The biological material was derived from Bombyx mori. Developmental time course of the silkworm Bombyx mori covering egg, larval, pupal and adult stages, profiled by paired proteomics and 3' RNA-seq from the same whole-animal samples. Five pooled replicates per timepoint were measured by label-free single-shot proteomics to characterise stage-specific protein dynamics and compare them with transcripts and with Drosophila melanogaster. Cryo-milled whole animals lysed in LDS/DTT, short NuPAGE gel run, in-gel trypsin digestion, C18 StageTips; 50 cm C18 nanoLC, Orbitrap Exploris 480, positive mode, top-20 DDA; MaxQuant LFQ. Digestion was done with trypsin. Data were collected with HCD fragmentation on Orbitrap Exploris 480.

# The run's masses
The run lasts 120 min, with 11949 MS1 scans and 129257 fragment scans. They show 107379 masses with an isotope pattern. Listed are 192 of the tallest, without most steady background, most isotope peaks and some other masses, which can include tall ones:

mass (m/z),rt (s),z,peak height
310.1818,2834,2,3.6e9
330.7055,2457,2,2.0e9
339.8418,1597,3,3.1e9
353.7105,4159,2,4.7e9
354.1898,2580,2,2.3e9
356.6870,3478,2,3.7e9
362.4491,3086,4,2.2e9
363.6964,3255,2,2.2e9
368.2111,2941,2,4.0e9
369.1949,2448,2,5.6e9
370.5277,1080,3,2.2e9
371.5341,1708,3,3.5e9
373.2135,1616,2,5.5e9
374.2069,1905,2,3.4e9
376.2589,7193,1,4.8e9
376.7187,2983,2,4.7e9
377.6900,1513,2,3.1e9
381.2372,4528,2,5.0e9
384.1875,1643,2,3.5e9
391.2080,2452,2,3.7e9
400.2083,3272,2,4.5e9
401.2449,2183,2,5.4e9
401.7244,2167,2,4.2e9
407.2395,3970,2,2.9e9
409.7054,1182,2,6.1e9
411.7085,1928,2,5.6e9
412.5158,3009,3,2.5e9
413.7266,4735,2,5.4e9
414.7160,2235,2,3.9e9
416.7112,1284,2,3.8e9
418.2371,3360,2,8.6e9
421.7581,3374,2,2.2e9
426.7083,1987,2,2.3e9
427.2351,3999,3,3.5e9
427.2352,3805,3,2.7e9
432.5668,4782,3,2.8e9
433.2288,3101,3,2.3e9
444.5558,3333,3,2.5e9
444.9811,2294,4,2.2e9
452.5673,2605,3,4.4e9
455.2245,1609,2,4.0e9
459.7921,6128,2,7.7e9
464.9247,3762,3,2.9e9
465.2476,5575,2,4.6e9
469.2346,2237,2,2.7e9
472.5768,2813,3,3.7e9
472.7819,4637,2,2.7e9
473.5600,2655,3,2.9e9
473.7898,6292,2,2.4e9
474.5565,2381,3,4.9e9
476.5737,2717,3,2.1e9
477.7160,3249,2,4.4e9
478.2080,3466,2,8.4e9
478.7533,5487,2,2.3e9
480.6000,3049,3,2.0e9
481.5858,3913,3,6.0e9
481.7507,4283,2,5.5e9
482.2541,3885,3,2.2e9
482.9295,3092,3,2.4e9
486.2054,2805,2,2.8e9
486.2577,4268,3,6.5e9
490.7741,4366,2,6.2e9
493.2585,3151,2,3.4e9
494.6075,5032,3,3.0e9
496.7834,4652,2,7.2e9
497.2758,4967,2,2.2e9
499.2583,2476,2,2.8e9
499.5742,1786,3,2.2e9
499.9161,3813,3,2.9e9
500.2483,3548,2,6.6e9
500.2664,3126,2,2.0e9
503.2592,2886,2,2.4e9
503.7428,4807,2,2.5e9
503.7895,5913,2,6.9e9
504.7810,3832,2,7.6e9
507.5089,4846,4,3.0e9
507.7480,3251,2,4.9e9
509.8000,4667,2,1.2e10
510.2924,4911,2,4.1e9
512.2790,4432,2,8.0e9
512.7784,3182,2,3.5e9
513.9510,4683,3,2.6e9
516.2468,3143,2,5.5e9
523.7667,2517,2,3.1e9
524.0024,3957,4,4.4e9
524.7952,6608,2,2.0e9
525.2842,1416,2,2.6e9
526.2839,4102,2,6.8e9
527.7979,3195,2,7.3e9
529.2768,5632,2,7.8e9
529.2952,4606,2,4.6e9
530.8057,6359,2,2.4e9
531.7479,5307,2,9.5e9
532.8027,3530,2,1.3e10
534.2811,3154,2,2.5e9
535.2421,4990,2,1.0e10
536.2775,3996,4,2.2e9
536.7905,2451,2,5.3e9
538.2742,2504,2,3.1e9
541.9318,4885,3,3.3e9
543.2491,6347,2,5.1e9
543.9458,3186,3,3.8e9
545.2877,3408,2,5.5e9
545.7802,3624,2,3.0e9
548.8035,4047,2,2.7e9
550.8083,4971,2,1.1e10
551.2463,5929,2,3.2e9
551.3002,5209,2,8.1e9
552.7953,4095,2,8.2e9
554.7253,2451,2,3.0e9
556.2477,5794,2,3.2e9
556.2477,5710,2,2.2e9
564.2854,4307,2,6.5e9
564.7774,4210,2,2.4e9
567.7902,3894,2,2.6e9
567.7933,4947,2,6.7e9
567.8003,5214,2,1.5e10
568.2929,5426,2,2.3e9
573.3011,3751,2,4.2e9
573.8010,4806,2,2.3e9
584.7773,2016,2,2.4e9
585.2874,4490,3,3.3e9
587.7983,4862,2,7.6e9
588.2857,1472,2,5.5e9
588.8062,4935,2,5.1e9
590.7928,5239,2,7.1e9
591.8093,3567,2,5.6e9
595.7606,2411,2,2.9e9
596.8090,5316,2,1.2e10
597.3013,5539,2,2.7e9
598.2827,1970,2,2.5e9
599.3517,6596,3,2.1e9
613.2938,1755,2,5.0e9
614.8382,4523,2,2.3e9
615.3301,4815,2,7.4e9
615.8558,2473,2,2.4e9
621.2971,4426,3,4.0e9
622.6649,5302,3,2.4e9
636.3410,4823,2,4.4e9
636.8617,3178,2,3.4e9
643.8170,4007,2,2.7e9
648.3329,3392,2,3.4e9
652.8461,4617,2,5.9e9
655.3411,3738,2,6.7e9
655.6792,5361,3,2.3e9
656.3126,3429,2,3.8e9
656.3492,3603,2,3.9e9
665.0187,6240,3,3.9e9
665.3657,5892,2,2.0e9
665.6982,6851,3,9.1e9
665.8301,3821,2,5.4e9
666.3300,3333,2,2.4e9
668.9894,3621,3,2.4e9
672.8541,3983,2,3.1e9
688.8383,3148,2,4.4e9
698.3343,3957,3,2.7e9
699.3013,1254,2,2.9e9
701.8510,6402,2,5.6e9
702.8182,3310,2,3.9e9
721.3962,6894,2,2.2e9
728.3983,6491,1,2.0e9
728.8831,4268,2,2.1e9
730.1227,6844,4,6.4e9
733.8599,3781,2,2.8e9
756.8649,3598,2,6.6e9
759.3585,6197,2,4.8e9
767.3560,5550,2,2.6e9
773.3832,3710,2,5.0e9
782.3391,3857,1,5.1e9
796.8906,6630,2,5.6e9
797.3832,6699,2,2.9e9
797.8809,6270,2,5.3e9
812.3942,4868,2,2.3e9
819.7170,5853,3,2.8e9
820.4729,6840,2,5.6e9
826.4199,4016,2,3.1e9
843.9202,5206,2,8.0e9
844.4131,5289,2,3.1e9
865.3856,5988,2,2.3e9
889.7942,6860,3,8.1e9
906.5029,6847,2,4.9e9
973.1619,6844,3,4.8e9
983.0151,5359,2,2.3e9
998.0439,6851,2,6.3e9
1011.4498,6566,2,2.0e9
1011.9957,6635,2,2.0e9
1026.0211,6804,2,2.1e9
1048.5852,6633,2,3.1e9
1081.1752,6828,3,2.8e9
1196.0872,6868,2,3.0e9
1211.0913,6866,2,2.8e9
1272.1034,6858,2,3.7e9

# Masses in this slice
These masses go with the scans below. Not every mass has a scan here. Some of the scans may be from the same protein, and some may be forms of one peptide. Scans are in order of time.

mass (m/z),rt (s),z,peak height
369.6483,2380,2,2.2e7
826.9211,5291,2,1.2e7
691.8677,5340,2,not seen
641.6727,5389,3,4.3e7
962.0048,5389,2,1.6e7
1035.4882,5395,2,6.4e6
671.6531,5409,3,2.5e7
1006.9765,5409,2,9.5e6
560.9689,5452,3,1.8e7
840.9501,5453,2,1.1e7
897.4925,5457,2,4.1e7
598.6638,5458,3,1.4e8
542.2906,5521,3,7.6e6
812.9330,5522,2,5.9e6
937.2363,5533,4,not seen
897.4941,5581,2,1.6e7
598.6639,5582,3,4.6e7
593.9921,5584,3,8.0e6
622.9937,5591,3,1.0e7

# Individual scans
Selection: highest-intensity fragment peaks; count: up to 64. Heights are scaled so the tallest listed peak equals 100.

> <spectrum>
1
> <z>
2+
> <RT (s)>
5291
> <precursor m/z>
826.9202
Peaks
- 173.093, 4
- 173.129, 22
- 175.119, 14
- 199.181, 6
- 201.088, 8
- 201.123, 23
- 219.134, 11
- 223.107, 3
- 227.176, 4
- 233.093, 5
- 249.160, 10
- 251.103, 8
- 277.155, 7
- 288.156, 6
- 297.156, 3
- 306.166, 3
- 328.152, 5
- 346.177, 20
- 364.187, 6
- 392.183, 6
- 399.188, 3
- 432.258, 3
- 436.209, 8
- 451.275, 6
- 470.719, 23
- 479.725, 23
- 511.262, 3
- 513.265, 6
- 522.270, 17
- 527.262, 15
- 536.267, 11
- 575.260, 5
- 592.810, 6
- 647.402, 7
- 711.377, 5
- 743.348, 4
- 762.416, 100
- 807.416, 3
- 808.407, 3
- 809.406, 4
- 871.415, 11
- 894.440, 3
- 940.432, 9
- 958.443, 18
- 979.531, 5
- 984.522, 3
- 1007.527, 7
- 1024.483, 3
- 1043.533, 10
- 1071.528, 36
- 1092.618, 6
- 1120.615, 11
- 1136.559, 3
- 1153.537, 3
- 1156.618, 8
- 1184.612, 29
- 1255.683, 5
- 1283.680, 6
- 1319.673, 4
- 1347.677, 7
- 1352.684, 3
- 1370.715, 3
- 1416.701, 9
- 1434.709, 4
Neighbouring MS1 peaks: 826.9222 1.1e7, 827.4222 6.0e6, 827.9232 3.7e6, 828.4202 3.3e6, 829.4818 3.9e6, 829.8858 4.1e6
Peak labels: 219.13 is y2 | 306.17 is y3 | 201.09 is b2 | 575.26 is b5 | 743.35 is b7 | 871.42 is b8 | 436.21 is b8²⁺ | 958.44 is b9 | 479.73 is b9²⁺ | 1071.53 is b10 | 536.27 is b10²⁺ | 1184.61 is b11 | 592.81 is b11²⁺ | 1347.68 is b12 | 1434.71 is b13 | 201.12 is y2-H2O | 288.16 is y3-H2O | 511.26 is b5-CH4SO | 807.42 is b8-CH4SO | 894.44 is b9-CH4SO | 940.43 is b9-H2O | 470.72 is b9-H2O²⁺ | 1007.53 is b10-CH4SO | 527.26 is b10-H2O²⁺ | 1120.62 is b11-CH4SO | 1283.68 is b12-CH4SO | 1370.72 is b13-CH4SO | 1416.70 is b13-H2O | 173.09 is a2 | 1043.53 is a10 | 1156.62 is a11 | 1319.67 is a12 | 199.18 is internal-IL-CO | 223.11 is internal-YS-CO | 227.18 is internal-IL | 233.09 is internal-YS-H2O | 249.16 is internal-LY-CO | 251.10 is internal-YS | 277.16 is internal-LY | 297.16 is internal-PAQ | 346.18 is internal-LYS-H2O | 364.19 is internal-LYS
Assignment: AEAM[Oxidation]RPAQSILYSLS
Confidence: 0.99

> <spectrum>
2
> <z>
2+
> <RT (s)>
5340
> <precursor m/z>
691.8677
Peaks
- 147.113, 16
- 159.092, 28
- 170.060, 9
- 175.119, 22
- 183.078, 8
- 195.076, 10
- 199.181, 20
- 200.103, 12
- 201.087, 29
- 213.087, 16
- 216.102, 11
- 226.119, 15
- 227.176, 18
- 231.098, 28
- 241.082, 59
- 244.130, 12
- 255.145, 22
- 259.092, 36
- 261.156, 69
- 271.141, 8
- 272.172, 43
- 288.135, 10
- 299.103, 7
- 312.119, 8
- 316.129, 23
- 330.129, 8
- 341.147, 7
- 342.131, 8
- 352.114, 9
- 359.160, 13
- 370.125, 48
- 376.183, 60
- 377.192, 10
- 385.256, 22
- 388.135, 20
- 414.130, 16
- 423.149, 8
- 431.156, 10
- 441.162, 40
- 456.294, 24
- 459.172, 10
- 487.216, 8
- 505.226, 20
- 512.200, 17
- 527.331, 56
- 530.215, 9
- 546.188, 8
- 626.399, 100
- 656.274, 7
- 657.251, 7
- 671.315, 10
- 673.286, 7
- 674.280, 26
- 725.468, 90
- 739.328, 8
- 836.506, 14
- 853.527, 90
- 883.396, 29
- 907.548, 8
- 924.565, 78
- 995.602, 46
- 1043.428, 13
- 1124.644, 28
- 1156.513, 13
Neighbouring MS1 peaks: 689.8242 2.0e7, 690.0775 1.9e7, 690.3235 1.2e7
Peak labels: 175.12 is y1 | 272.17 is y2 | 385.26 is y3 | 456.29 is y4 | 527.33 is y5 | 626.40 is y6 | 725.47 is y7 | 853.53 is y8 | 924.57 is y9 | 995.60 is y10 | 1124.64 is y11 | 259.09 is b2 | 388.14 is b3 | 459.17 is b4 | 530.22 is b5 | 255.15 is y2-NH3 | 836.51 is y8-NH3 | 241.08 is b2-H2O | 370.13 is b3-H2O | 441.16 is b4-H2O | 512.20 is b5-H2O | 739.33 is b7-H2O | 231.10 is a2 | 183.08 is internal-EA-H2O | 200.10 is internal-AQ | 201.09 is internal-EA | 271.14 is internal-AAQ | 312.12 is internal-EEA-H2O | 330.13 is internal-EEA
Assignment: EEEAAQVVAALPR
Confidence: 0.99

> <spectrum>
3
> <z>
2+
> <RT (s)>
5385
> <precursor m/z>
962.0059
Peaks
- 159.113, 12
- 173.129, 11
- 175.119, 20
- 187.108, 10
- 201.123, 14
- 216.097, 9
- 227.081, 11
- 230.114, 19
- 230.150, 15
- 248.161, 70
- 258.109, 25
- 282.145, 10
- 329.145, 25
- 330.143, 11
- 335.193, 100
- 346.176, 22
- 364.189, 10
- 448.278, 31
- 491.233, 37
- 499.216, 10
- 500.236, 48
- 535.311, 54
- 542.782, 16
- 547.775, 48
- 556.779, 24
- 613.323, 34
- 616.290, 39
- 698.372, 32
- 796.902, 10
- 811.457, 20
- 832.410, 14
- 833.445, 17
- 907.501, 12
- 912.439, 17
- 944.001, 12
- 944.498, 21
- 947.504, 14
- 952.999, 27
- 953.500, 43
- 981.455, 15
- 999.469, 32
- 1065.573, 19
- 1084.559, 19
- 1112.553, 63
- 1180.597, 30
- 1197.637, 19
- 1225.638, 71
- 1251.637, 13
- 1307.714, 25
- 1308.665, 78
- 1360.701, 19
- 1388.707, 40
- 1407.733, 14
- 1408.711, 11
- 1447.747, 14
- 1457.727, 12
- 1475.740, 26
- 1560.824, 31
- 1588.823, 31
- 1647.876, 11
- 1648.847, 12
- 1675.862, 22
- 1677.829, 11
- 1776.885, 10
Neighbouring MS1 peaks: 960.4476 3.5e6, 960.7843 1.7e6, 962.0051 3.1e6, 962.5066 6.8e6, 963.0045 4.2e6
Peak labels: 248.16 is y2 | 335.19 is y3 | 448.28 is y4 | 535.31 is y5 | 698.37 is y6 | 811.46 is y7 | 1307.71 is y12 | 833.45 is y15²⁺ | 258.11 is b2 | 329.15 is b3 | 616.29 is b5 | 912.44 is b8 | 999.47 is b9 | 500.24 is b9²⁺ | 1112.55 is b10 | 556.78 is b10²⁺ | 1225.64 is b11 | 613.32 is b11²⁺ | 1388.71 is b12 | 1475.74 is b13 | 1588.82 is b14 | 1675.86 is b15 | 1776.89 is b16 | 230.15 is y2-H2O | 1647.88 is y15-H2O | 981.46 is b9-H2O | 491.23 is b9-H2O²⁺ | 547.78 is b10-H2O²⁺ | 1457.73 is b13-H2O | 230.11 is a2 | 1084.56 is a10 | 1197.64 is a11 | 1360.70 is a12 | 1447.75 is a13 | 1560.82 is a14 | 953.00 is p-H2O²⁺ | 953.50 is p-NH3²⁺ | 173.13 is internal-SI-CO | 201.12 is internal-SI | 216.10 is internal-QS | 346.18 is internal-LYS-H2O | 364.19 is internal-LYS
Assignment: [Carbamidomethyl]-AEAMRPAQSILYSLSTK
Confidence: 0.40
Other candidates: AE[Carbamidomethyl]AMRPAQSILYSLSTK - 0.30; something unlisted - 0.30
Positional isomers that this scan does not fully resolve.

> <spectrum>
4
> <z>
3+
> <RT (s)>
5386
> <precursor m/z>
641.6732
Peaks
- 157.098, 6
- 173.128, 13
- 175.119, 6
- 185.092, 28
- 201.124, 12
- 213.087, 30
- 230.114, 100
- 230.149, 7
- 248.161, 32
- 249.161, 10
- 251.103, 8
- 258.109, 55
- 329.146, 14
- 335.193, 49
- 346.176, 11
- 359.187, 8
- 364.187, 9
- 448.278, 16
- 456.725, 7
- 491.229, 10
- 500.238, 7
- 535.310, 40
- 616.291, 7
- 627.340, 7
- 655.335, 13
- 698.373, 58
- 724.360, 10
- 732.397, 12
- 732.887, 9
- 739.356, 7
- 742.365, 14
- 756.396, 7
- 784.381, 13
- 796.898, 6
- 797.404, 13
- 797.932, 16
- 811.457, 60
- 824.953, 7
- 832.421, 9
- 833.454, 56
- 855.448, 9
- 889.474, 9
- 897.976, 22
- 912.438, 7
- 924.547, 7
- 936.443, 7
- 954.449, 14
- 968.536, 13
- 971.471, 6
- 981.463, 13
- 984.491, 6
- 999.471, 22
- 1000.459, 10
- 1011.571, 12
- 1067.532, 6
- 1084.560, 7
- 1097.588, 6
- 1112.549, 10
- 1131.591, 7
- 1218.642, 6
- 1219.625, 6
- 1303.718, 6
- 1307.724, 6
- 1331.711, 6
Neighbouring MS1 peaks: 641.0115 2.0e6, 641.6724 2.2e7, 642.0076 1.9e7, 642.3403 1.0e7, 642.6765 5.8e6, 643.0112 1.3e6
Peak labels: 248.16 is y2 | 335.19 is y3 | 448.28 is y4 | 535.31 is y5 | 698.37 is y6 | 811.46 is y7 | 924.55 is y8 | 1011.57 is y9 | 1307.72 is y12 | 797.93 is y14²⁺ | 833.45 is y15²⁺ | 897.98 is y16²⁺ | 258.11 is b2 | 329.15 is b3 | 616.29 is b5 | 784.38 is b7 | 912.44 is b8 | 456.73 is b8²⁺ | 999.47 is b9 | 500.24 is b9²⁺ | 1112.55 is b10 | 230.15 is y2-H2O | 981.46 is b9-H2O | 491.23 is b9-H2O²⁺ | 230.11 is a2 | 971.47 is a9 | 1084.56 is a10 | 173.13 is internal-SI-CO | 201.12 is internal-SI | 251.10 is internal-YS | 346.18 is internal-LYS-H2O | 359.19 is internal-AMR | 364.19 is internal-LYS
Assignment: [Carbamidomethyl]-AEAMRPAQSILYSLSTK
Confidence: 0.75
Other candidates: AE[Carbamidomethyl]AMRPAQSILYSLSTK - 0.05; something unlisted - 0.20
Positional isomers that this scan does not fully resolve.

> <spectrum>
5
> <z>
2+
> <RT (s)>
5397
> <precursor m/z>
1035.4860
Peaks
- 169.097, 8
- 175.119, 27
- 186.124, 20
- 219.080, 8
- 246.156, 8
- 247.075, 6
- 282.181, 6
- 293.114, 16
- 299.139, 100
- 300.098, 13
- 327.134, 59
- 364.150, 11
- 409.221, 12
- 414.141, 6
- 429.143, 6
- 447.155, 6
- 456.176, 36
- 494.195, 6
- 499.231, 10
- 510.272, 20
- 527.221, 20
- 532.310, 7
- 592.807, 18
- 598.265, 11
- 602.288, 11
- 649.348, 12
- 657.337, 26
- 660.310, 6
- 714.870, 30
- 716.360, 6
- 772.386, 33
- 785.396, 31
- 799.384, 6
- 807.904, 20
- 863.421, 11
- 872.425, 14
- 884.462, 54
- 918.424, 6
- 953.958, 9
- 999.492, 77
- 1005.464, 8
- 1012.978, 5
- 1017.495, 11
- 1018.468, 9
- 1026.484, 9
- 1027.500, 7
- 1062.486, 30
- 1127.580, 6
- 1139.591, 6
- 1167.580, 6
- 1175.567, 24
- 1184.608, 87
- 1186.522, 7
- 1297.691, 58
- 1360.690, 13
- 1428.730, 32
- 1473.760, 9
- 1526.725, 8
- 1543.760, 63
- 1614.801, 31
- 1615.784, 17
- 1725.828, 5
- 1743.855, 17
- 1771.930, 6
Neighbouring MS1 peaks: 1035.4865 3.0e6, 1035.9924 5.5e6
Peak labels: 175.12 is y1 | 246.16 is y2 | 409.22 is y3 | 510.27 is y4 | 657.34 is y5 | 785.40 is y6 | 884.46 is y7 | 999.49 is y8 | 1543.76 is y12 | 772.39 is y12²⁺ | 1614.80 is y13 | 807.90 is y13²⁺ | 1743.86 is y14 | 872.43 is y14²⁺ | 953.96 is y15²⁺ | 327.13 is b2 | 456.18 is b3 | 527.22 is b4 | 1186.52 is b9 | 1167.58 is y9-H2O | 1526.73 is y12-NH3 | 799.38 is y13-NH3²⁺ | 1725.83 is y14-H2O | 863.42 is y14-H2O²⁺ | 299.14 is a2 | 1026.48 is p-H2O²⁺ | 293.11 is internal-YE | 364.15 is internal-YEA
Assignment: YYEANMIK[Carboxymethyl]DVQFTYAR
Confidence: 0.60
Other candidates: something unlisted - 0.40

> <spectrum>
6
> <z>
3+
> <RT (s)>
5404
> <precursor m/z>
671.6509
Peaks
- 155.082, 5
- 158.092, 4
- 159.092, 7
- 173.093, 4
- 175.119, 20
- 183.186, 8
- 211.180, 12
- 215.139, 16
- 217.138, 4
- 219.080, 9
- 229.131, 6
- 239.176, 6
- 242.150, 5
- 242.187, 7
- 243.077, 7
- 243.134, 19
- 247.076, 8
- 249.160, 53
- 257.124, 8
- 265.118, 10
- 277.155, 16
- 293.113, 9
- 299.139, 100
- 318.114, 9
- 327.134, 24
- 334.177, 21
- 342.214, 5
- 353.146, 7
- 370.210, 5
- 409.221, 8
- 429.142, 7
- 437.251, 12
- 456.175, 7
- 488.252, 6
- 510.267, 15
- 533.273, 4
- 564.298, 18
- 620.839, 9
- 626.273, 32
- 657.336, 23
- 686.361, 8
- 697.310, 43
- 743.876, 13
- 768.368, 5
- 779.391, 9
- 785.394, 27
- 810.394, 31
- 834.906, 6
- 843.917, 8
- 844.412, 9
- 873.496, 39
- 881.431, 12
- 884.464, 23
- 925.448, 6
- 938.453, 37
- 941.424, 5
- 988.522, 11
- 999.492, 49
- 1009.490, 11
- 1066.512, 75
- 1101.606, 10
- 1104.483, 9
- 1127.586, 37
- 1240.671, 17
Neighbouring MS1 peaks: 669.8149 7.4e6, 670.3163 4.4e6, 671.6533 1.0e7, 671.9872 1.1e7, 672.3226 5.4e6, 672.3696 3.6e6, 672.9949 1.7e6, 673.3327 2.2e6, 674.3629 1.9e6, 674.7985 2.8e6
Peak labels: 175.12 is y1 | 409.22 is y3 | 510.27 is y4 | 657.34 is y5 | 785.39 is y6 | 884.46 is y7 | 999.49 is y8 | 1127.59 is y9 | 564.30 is y9²⁺ | 1240.67 is y10 | 620.84 is y10²⁺ | 686.36 is y11²⁺ | 743.88 is y12²⁺ | 779.39 is y13²⁺ | 843.92 is y14²⁺ | 925.45 is y15²⁺ | 327.13 is b2 | 456.18 is b3 | 158.09 is y1-NH3 | 229.13 is y2-NH3 | 768.37 is y6-NH3 | 834.91 is y14-H2O²⁺ | 299.14 is a2 | 219.08 is internal-N[Deamidated]M-CO | 242.19 is internal-IK | 247.08 is internal-N[Deamidated]M | 265.12 is internal-TY | 293.11 is internal-YE | 318.11 is internal-AN[Deamidated]M | 488.25 is internal-N[Deamidated]MIK | 844.41 is y14²⁺ M+1
Assignment: YYEAN[Deamidated]MIKDVQFTYAR
Confidence: 0.99

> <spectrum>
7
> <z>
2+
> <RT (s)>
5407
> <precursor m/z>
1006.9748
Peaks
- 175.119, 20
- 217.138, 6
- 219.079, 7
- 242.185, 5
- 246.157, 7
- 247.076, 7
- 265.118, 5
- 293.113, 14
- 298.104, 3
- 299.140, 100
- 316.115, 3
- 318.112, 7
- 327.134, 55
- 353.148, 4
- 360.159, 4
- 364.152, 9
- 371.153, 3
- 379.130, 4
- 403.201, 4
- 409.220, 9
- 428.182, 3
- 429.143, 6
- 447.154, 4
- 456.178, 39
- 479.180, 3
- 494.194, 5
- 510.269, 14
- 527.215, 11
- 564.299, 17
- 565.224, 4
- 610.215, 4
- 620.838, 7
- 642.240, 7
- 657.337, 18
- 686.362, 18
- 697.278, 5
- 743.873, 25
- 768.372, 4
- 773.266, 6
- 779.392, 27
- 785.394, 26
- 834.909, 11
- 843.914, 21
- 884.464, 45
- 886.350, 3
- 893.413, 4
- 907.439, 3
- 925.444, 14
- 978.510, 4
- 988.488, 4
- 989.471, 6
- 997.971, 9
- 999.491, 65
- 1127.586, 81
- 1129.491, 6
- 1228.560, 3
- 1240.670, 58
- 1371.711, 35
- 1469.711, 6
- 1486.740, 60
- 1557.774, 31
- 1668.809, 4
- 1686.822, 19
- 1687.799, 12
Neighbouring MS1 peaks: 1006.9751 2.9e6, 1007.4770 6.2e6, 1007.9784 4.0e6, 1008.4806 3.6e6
Same neutral mass as scan 6, in a different charge state and at about the same time. The peaks in common include scan 6's y9²⁺, y10, y10²⁺, y11²⁺, y12²⁺, y13²⁺, y14²⁺ and y15²⁺.
Peak labels: 175.12 is y1 | 246.16 is y2 | 409.22 is y3 | 510.27 is y4 | 657.34 is y5 | 785.39 is y6 | 884.46 is y7 | 999.49 is y8 | 1127.59 is y9 | 564.30 is y9²⁺ | 1240.67 is y10 | 620.84 is y10²⁺ | 1371.71 is y11 | 686.36 is y11²⁺ | 1486.74 is y12 | 743.87 is y12²⁺ | 1557.77 is y13 | 779.39 is y13²⁺ | 1686.82 is y14 | 843.91 is y14²⁺ | 925.44 is y15²⁺ | 327.13 is b2 | 456.18 is b3 | 527.22 is b4 | 642.24 is b5 | 1129.49 is b9 | 1228.56 is b10 | 768.37 is y6-NH3 | 1469.71 is y12-NH3 | 1668.81 is y14-H2O | 834.91 is y14-H2O²⁺ | 299.14 is a2 | 428.18 is a3 | 997.97 is p-H2O²⁺ | 219.08 is internal-N[Deamidated]M-CO | 242.19 is internal-IK | 247.08 is internal-N[Deamidated]M | 265.12 is internal-TY | 293.11 is internal-YE | 298.10 is internal-EAN[Deamidated]-H2O | 316.12 is internal-EAN[Deamidated] | 318.11 is internal-AN[Deamidated]M | 360.16 is internal-N[Deamidated]MI | 364.15 is internal-YEA | 447.15 is internal-EAN[Deamidated]M | 479.18 is internal-YEAN[Deamidated]
Assignment: YYEAN[Deamidated]MIKDVQFTYAR
Confidence: 0.99

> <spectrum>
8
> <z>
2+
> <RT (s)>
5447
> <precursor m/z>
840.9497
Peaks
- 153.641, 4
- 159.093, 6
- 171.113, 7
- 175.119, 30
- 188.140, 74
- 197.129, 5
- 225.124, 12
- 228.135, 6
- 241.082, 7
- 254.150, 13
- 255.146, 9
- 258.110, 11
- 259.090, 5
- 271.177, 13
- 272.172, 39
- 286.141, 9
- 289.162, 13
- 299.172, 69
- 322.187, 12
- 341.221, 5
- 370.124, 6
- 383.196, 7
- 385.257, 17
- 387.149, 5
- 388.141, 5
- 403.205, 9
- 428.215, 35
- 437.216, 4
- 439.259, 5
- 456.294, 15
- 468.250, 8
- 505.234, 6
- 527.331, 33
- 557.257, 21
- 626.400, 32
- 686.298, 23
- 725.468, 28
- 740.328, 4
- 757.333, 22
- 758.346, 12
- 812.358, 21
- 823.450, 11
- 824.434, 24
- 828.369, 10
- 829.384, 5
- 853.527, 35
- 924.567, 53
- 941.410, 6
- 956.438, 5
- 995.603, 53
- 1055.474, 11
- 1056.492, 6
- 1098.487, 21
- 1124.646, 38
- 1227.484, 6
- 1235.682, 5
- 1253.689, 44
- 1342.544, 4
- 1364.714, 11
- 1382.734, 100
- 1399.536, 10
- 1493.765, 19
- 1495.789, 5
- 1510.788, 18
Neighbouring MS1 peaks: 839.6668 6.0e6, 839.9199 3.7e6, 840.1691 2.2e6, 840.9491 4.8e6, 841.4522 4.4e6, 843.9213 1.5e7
Against scan 2, the neutral mass is about 298.16 Da heavier. Shared peaks include scan 2's y4, y5, y6, y7, y8, y9, y10 and y11. Shifted by that mass: that scan's b2 to 557.26 (b4 here), b3 to 686.30 (b5 here), b4 to 757.33 (b6 here), b5 to 828.37 (b7 here).
Peak labels: 175.12 is y1 | 272.17 is y2 | 385.26 is y3 | 456.29 is y4 | 527.33 is y5 | 626.40 is y6 | 725.47 is y7 | 853.53 is y8 | 924.57 is y9 | 995.60 is y10 | 1124.65 is y11 | 1253.69 is y12 | 1382.73 is y13 | 1510.79 is y14 | 171.11 is b1 | 299.17 is b2 | 428.22 is b3 | 557.26 is b4 | 686.30 is b5 | 757.33 is b6 | 828.37 is b7 | 956.44 is b8 | 255.15 is y2-NH3 | 1235.68 is y12-H2O | 1364.71 is y13-H2O | 1493.77 is y14-NH3 | 271.18 is a2 | 228.14 is internal-QV | 258.11 is internal-QE | 341.22 is internal-VVAA | 387.15 is internal-QEE
Assignment: [Carbamidomethyl]-IQEEEAAQVVAALPR
Confidence: 0.90

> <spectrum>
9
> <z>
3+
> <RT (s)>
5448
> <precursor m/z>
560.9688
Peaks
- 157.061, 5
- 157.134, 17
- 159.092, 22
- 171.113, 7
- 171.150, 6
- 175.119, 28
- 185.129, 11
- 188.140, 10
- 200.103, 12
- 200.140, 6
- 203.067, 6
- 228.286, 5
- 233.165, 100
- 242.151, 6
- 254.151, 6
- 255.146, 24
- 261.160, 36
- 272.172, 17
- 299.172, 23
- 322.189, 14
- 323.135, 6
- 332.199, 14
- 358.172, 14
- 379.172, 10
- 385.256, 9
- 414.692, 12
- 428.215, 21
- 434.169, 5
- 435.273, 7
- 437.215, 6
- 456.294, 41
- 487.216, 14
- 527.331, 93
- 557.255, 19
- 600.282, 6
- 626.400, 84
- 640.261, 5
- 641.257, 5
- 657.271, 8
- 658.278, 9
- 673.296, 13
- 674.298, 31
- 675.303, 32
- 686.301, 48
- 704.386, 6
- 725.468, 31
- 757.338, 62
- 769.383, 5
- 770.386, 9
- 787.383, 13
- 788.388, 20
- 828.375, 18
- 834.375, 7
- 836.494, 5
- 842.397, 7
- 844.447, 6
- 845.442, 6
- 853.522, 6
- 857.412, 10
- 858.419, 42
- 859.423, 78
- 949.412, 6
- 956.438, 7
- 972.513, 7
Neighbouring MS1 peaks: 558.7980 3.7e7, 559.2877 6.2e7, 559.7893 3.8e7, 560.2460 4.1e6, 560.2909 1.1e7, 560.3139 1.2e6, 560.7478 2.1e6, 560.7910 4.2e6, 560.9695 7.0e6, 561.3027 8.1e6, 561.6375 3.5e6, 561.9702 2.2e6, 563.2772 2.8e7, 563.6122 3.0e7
Same neutral mass as scan 8, at another charge and at about the same time. The peaks in common include scan 8's y1, y2, y3, y4, y5, y6, y7 and y8.
Peak labels: 175.12 is y1 | 272.17 is y2 | 385.26 is y3 | 456.29 is y4 | 527.33 is y5 | 626.40 is y6 | 725.47 is y7 | 853.52 is y8 | 171.11 is b1 | 299.17 is b2 | 428.22 is b3 | 557.26 is b4 | 686.30 is b5 | 757.34 is b6 | 828.38 is b7 | 956.44 is b8 | 255.15 is y2-NH3 | 836.49 is y8-NH3 | 157.13 is internal-AL-CO | 185.13 is internal-AL | 200.10 is internal-AQ | 242.15 is internal-VAA
Assignment: [Carbamidomethyl]-IQEEEAAQVVAALPR
Confidence: 0.90

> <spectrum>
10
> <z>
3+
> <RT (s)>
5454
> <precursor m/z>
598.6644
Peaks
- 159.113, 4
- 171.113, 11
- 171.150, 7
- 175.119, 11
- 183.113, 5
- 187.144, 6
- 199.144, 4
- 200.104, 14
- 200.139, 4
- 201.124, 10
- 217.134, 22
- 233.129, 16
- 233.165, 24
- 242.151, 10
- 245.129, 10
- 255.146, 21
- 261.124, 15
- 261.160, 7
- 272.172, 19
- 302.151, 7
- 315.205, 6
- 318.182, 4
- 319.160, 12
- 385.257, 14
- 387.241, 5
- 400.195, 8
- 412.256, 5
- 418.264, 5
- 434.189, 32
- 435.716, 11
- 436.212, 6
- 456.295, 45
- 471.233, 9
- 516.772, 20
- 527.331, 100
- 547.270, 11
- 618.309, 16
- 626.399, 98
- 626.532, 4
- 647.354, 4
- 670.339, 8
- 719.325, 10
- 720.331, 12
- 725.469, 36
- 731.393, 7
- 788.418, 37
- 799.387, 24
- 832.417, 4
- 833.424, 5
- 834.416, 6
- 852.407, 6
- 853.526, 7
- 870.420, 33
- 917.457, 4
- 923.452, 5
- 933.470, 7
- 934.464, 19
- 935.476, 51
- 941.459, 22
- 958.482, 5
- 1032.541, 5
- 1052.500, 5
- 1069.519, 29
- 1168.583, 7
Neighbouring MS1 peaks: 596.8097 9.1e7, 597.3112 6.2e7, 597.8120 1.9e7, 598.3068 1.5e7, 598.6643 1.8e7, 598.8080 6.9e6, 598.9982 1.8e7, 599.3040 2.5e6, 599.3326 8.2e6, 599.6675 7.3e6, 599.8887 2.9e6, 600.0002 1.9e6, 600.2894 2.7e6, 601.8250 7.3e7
Relative to scan 8, this peptide measures about 113.09 Da heavier. The peaks in common include that scan's y1, y2, y3, y4, y5, y6, y7 and y8. Moved by the same mass: that scan's b2 to 412.26 (b3 here), b4 to 670.34 (b5 here), b5 to 799.39 (b6 here), b6 to 870.42 (b7 here), b7 to 941.46 (b8 here).
Peak labels: 175.12 is y1 | 272.17 is y2 | 385.26 is y3 | 456.30 is y4 | 527.33 is y5 | 626.40 is y6 | 725.47 is y7 | 853.53 is y8 | 171.11 is b1 | 412.26 is b3 | 670.34 is b5 | 799.39 is b6 | 400.20 is b6²⁺ | 870.42 is b7 | 435.72 is b7²⁺ | 941.46 is b8 | 471.23 is b8²⁺ | 1069.52 is b9 | 1168.58 is b10 | 255.15 is y2-NH3 | 852.41 is b7-H2O | 923.45 is b8-H2O | 1052.50 is b9-NH3 | 171.15 is internal-VV-CO | 199.14 is internal-VV | 200.10 is internal-AQ | 242.15 is internal-IQ
Assignment: [Acetyl]-KIQEEEAAQVVAALPR
Confidence: 0.85
Other candidates: something unlisted - 0.15

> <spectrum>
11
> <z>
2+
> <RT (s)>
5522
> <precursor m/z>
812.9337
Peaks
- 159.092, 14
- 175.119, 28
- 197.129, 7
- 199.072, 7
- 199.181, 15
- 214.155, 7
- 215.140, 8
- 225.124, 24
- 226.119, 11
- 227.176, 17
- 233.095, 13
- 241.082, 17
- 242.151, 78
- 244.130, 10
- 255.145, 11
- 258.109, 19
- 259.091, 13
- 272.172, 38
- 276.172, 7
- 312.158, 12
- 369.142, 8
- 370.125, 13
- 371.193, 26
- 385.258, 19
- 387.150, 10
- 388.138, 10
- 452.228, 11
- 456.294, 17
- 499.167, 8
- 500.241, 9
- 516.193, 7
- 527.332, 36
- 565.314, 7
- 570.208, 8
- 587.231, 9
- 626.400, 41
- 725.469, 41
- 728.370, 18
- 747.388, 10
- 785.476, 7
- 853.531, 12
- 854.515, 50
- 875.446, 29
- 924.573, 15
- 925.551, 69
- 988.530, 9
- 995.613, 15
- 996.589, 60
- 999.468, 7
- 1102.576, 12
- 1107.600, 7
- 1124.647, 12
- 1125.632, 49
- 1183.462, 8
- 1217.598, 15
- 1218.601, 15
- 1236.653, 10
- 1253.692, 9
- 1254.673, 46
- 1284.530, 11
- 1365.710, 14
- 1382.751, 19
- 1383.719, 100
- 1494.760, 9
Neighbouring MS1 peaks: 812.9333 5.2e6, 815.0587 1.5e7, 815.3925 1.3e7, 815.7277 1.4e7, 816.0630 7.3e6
Relative to scan 9, the neutral mass is about 56.03 Da lighter. Recurring here: scan 9's y1, y2, y3, y4, y5, y6 and y7.
Peak labels: 175.12 is y1 | 272.17 is y2 | 385.26 is y3 | 456.29 is y4 | 527.33 is y5 | 626.40 is y6 | 725.47 is y7 | 854.52 is y8 | 925.55 is y9 | 996.59 is y10 | 1125.63 is y11 | 1254.67 is y12 | 1383.72 is y13 | 242.15 is b2 | 371.19 is b3 | 500.24 is b4 | 999.47 is b9 | 255.15 is y2-NH3 | 1236.65 is y12-H2O | 1365.71 is y13-H2O | 1494.76 is y14-NH3 | 747.39 is y14-H2O²⁺ | 225.12 is b2-NH3 | 214.16 is a2 | 241.08 is internal-EE-H2O | 258.11 is internal-QE | 259.09 is internal-EE | 369.14 is internal-QEE-H2O | 370.13 is internal-EEE-H2O | 387.15 is internal-QEE | 388.14 is internal-EEE | 516.19 is internal-QEEE
Assignment: IQEEEAAQ[Deamidated]VVAALPR
Confidence: 0.98

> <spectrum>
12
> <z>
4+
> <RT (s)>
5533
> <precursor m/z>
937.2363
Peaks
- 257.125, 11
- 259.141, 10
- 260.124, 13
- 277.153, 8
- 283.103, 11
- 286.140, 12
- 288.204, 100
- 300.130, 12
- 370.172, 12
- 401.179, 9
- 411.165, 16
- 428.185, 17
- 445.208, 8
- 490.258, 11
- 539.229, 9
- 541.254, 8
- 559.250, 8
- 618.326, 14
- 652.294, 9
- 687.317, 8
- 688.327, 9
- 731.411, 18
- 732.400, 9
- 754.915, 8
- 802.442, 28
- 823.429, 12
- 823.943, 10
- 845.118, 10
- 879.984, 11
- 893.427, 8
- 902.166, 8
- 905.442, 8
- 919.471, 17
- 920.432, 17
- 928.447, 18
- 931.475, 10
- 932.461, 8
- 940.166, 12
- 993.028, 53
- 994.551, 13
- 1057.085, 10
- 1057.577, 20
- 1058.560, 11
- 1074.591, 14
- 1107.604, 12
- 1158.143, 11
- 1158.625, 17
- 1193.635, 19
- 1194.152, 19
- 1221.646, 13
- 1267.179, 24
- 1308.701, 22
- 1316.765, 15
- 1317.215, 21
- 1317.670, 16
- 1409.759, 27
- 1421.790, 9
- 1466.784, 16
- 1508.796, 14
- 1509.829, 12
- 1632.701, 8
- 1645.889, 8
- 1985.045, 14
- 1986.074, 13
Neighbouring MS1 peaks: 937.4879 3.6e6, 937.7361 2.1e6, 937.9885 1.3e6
Peak labels: 288.20 is y2 | 490.26 is y4 | 618.33 is y5 | 731.41 is y6 | 802.44 is y7 | 1509.83 is y13 | 823.94 is y14²⁺ | 1986.07 is y17 | 1057.58 is y18²⁺ | 1158.63 is y20²⁺ | 1194.15 is y21²⁺ | 1317.22 is y23²⁺ | 902.17 is y24³⁺ | 1409.76 is y25²⁺ | 940.17 is y25³⁺ | 260.12 is b3 | 445.21 is b5 | 559.25 is b6 | 687.32 is b7 | 928.45 is b9 | 1058.56 is y9-NH3 | 1308.70 is y23-NH3²⁺ | 370.17 is b4-H2O | 428.19 is b5-NH3 | 257.13 is internal-QQ | 300.13 is internal-QGN | 401.18 is internal-TQGN
Assignment: SATQGNQQINAVFATTKPEIHSLSFSK[Carboxymethyl]ALQSDLR
Confidence: 0.40
Other candidates: something unlisted - 0.60

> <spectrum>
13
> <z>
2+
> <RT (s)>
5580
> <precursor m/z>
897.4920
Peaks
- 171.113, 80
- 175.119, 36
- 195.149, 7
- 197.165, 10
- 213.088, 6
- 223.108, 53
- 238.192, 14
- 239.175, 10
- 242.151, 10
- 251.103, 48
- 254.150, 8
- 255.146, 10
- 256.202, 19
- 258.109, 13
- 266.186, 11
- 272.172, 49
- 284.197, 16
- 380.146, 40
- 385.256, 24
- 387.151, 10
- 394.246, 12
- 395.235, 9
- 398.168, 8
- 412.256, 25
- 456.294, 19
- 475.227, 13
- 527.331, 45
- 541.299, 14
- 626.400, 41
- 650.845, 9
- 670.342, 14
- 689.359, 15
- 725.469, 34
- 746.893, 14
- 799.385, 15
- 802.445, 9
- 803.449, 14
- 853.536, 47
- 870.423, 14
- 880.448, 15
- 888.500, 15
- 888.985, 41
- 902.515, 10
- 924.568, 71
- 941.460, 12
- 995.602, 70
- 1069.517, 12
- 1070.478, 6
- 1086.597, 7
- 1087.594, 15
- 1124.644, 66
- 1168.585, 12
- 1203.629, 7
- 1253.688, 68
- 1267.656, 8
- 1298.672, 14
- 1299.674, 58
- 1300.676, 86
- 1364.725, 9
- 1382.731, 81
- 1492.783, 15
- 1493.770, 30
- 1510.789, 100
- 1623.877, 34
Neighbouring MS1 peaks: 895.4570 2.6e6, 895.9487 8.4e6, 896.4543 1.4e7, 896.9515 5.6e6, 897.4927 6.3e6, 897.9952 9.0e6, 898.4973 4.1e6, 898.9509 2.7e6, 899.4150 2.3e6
Same neutral mass as scan 10, at another charge, but 2 min later. Shared peaks include that scan's b10, y1, y2, y3, y4, y5, y6 and y7.
Peak labels: 175.12 is y1 | 272.17 is y2 | 385.26 is y3 | 456.29 is y4 | 527.33 is y5 | 626.40 is y6 | 725.47 is y7 | 924.57 is y9 | 995.60 is y10 | 1124.64 is y11 | 1253.69 is y12 | 1382.73 is y13 | 1510.79 is y14 | 1623.88 is y15 | 171.11 is b1 | 284.20 is b2 | 412.26 is b3 | 541.30 is b4 | 670.34 is b5 | 799.39 is b6 | 870.42 is b7 | 941.46 is b8 | 1069.52 is b9 | 1168.59 is b10 | 1267.66 is b11 | 255.15 is y2-NH3 | 1364.73 is y13-H2O | 1492.78 is y14-H2O | 1493.77 is y14-NH3 | 746.89 is y14-H2O²⁺ | 266.19 is b2-H2O | 394.25 is b3-H2O | 256.20 is a2 | 888.99 is p-NH3²⁺ | 242.15 is internal-IQ | 258.11 is internal-QE | 387.15 is internal-QEE
Assignment: [Acetyl]-KIQEEEAAQVVAALPR
Confidence: 0.90

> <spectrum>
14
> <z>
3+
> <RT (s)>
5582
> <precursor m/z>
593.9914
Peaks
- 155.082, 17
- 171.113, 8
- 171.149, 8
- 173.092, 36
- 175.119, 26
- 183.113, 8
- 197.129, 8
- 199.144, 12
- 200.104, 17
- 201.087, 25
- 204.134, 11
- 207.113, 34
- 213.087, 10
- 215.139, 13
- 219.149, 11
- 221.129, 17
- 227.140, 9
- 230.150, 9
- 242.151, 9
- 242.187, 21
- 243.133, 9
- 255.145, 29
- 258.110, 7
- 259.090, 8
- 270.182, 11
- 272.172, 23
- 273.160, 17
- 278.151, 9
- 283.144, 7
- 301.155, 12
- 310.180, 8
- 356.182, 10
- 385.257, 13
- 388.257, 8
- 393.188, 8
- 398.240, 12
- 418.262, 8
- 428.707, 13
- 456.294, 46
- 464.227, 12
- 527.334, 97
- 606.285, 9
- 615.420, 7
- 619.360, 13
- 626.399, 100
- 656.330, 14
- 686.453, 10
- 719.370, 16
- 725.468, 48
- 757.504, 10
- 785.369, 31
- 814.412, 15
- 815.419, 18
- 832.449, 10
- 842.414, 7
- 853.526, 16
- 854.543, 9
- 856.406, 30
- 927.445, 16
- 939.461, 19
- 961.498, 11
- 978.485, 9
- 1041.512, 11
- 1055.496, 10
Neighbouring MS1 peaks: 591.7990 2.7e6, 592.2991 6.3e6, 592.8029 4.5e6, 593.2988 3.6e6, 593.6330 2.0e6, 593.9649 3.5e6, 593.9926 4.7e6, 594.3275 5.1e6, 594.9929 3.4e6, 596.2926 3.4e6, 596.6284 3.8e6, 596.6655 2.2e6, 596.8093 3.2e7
Peak labels: 175.12 is y1 | 272.17 is y2 | 385.26 is y3 | 456.29 is y4 | 527.33 is y5 | 626.40 is y6 | 725.47 is y7 | 853.53 is y8 | 270.18 is b2 | 398.24 is b3 | 656.33 is b5 | 785.37 is b6 | 393.19 is b6²⁺ | 856.41 is b7 | 428.71 is b7²⁺ | 927.45 is b8 | 464.23 is b8²⁺ | 1055.50 is b9 | 255.15 is y2-NH3 | 242.19 is a2 | 171.11 is internal-VA | 171.15 is internal-VV-CO | 173.09 is internal-EA-CO | 199.14 is internal-VV | 200.10 is internal-AQ | 201.09 is internal-EA | 242.15 is internal-IQ | 258.11 is internal-QE
Assignment: K[Formyl]IQEEEAAQVVAALPR
Confidence: 0.45
Other candidates: [Formyl]-KIQEEEAAQVVAALPR - 0.40; something unlisted - 0.15
Positional isomers that this scan does not fully resolve.

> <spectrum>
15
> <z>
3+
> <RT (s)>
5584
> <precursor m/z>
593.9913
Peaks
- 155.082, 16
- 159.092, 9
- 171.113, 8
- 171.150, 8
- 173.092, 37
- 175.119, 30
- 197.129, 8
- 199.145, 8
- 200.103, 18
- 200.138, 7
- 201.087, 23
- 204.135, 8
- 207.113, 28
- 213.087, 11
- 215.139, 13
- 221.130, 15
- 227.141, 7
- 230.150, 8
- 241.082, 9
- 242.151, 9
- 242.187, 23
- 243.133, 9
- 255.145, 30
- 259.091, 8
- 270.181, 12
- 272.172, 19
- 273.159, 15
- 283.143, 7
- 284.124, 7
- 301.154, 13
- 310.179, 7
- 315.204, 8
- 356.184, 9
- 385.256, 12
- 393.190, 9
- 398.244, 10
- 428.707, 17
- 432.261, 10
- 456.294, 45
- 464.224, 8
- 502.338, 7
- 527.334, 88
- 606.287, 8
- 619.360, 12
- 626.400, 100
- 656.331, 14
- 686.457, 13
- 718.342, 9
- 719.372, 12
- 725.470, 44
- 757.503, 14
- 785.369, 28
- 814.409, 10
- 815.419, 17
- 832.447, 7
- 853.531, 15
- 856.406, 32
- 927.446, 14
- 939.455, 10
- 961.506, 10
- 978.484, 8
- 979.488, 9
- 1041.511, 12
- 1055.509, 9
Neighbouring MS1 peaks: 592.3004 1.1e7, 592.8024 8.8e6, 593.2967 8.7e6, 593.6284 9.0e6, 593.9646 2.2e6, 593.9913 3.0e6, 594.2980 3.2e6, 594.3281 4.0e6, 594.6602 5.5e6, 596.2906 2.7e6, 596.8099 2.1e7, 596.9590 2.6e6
Relative to scan 13, the neutral mass is about 14.02 Da lighter. The peaks in common include that scan's y1, y2, y3, y4, y5, y6 and y7. Shifted by that mass: scan 13's b2 to 270.18, b3 to 398.24, b5 to 656.33, b6 to 785.37, b7 to 856.41.
Peak labels: 175.12 is y1 | 272.17 is y2 | 385.26 is y3 | 456.29 is y4 | 527.33 is y5 | 626.40 is y6 | 725.47 is y7 | 853.53 is y8 | 270.18 is b2 | 398.24 is b3 | 656.33 is b5 | 785.37 is b6 | 393.19 is b6²⁺ | 856.41 is b7 | 428.71 is b7²⁺ | 927.45 is b8 | 464.22 is b8²⁺ | 1055.51 is b9 | 255.15 is y2-NH3 | 242.19 is a2 | 171.11 is internal-VA | 171.15 is internal-VV-CO | 173.09 is internal-EA-CO | 199.15 is internal-VV | 200.10 is internal-AQ | 201.09 is internal-EA | 242.15 is internal-IQ
Assignment: K[Formyl]IQEEEAAQVVAALPR
Confidence: 0.55
Other candidates: [Formyl]-KIQEEEAAQVVAALPR - 0.30; something unlisted - 0.15
Positional isomers that this scan does not fully resolve.

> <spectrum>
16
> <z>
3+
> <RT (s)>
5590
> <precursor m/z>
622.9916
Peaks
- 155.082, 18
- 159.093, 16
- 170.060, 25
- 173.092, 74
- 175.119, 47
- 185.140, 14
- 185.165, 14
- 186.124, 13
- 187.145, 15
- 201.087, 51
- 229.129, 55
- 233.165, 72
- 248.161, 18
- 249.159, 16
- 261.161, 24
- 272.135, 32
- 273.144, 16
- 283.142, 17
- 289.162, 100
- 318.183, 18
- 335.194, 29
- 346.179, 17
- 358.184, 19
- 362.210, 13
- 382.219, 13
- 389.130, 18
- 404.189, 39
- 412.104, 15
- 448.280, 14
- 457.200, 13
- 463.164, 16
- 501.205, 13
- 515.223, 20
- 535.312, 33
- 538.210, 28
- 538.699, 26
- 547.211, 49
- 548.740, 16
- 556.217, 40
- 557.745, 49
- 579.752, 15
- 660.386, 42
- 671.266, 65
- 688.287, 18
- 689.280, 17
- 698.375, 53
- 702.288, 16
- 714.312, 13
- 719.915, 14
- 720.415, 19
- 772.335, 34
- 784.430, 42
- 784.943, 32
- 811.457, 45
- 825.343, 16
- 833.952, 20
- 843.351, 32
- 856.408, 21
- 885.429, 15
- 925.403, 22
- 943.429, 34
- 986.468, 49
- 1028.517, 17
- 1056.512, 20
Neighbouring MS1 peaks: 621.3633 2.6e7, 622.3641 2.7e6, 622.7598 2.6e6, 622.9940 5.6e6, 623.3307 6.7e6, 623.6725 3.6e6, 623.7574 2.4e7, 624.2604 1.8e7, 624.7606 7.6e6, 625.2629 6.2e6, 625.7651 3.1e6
Peak labels: 248.16 is y2 | 335.19 is y3 | 448.28 is y4 | 535.31 is y5 | 698.38 is y6 | 811.46 is y7 | 833.95 is y15²⁺ | 201.09 is b2 | 856.41 is b8 | 943.43 is b9 | 1056.51 is b10 | 159.09 is y3-H2O²⁺ | 173.09 is a2 | 1028.52 is a10
Assignment: AEAMRPAQ[Deamidated]SILYSLSTK
Confidence: 0.90

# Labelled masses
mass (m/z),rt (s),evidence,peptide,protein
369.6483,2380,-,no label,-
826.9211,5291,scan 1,AEAM[Oxidation]RPAQSILYSLS,a variant or close relative of VG
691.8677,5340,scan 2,EEEAAQVVAALPR,a variant or close relative of VG
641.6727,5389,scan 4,[Carbamidomethyl]-AEAMRPAQSILYSLSTK (uncertain),"a variant or close relative of VG, if the peptide is right"
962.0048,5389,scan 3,[Carbamidomethyl]-AEAMRPAQSILYSLSTK (only a guess),"a variant or close relative of VG, if the peptide is right"
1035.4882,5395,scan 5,YYEANMIK[Carboxymethyl]DVQFTYAR (uncertain),"a variant or close relative of VG, if the peptide is right"
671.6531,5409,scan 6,YYEAN[Deamidated]MIKDVQFTYAR,a variant or close relative of VG
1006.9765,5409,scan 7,YYEAN[Deamidated]MIKDVQFTYAR,a variant or close relative of VG
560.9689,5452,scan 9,[Carbamidomethyl]-IQEEEAAQVVAALPR,a variant or close relative of VG
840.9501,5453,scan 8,[Carbamidomethyl]-IQEEEAAQVVAALPR,a variant or close relative of VG
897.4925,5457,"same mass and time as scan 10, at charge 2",[Acetyl]-KIQEEEAAQVVAALPR,a variant or close relative of VG
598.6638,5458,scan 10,[Acetyl]-KIQEEEAAQVVAALPR,a variant or close relative of VG
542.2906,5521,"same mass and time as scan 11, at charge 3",IQEEEAAQ[Deamidated]VVAALPR,a variant or close relative of VG
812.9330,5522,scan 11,IQEEEAAQ[Deamidated]VVAALPR,a variant or close relative of VG
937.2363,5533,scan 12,SATQGNQQINAVFATTKPEIHSLSFSK[Carboxymethyl]ALQSDLR (only a guess),"a variant or close relative of VG, if the peptide is right"
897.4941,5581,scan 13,[Acetyl]-KIQEEEAAQVVAALPR,a variant or close relative of VG
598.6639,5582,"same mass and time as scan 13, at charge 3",[Acetyl]-KIQEEEAAQVVAALPR,a variant or close relative of VG
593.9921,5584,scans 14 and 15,K[Formyl]IQEEEAAQVVAALPR (site uncertain),a variant or close relative of VG
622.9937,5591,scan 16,AEAMRPAQ[Deamidated]SILYSLSTK,a variant or close relative of VG

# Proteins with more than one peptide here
- Scans 1, 2, 6, 7, 8, 9, 10, 11, 13, 14, 15 and 16: 6 peptides of Vitellogenin (VG, Q27309) or of its close relatives. Scans 3, 4, 5 and 12 may belong here too.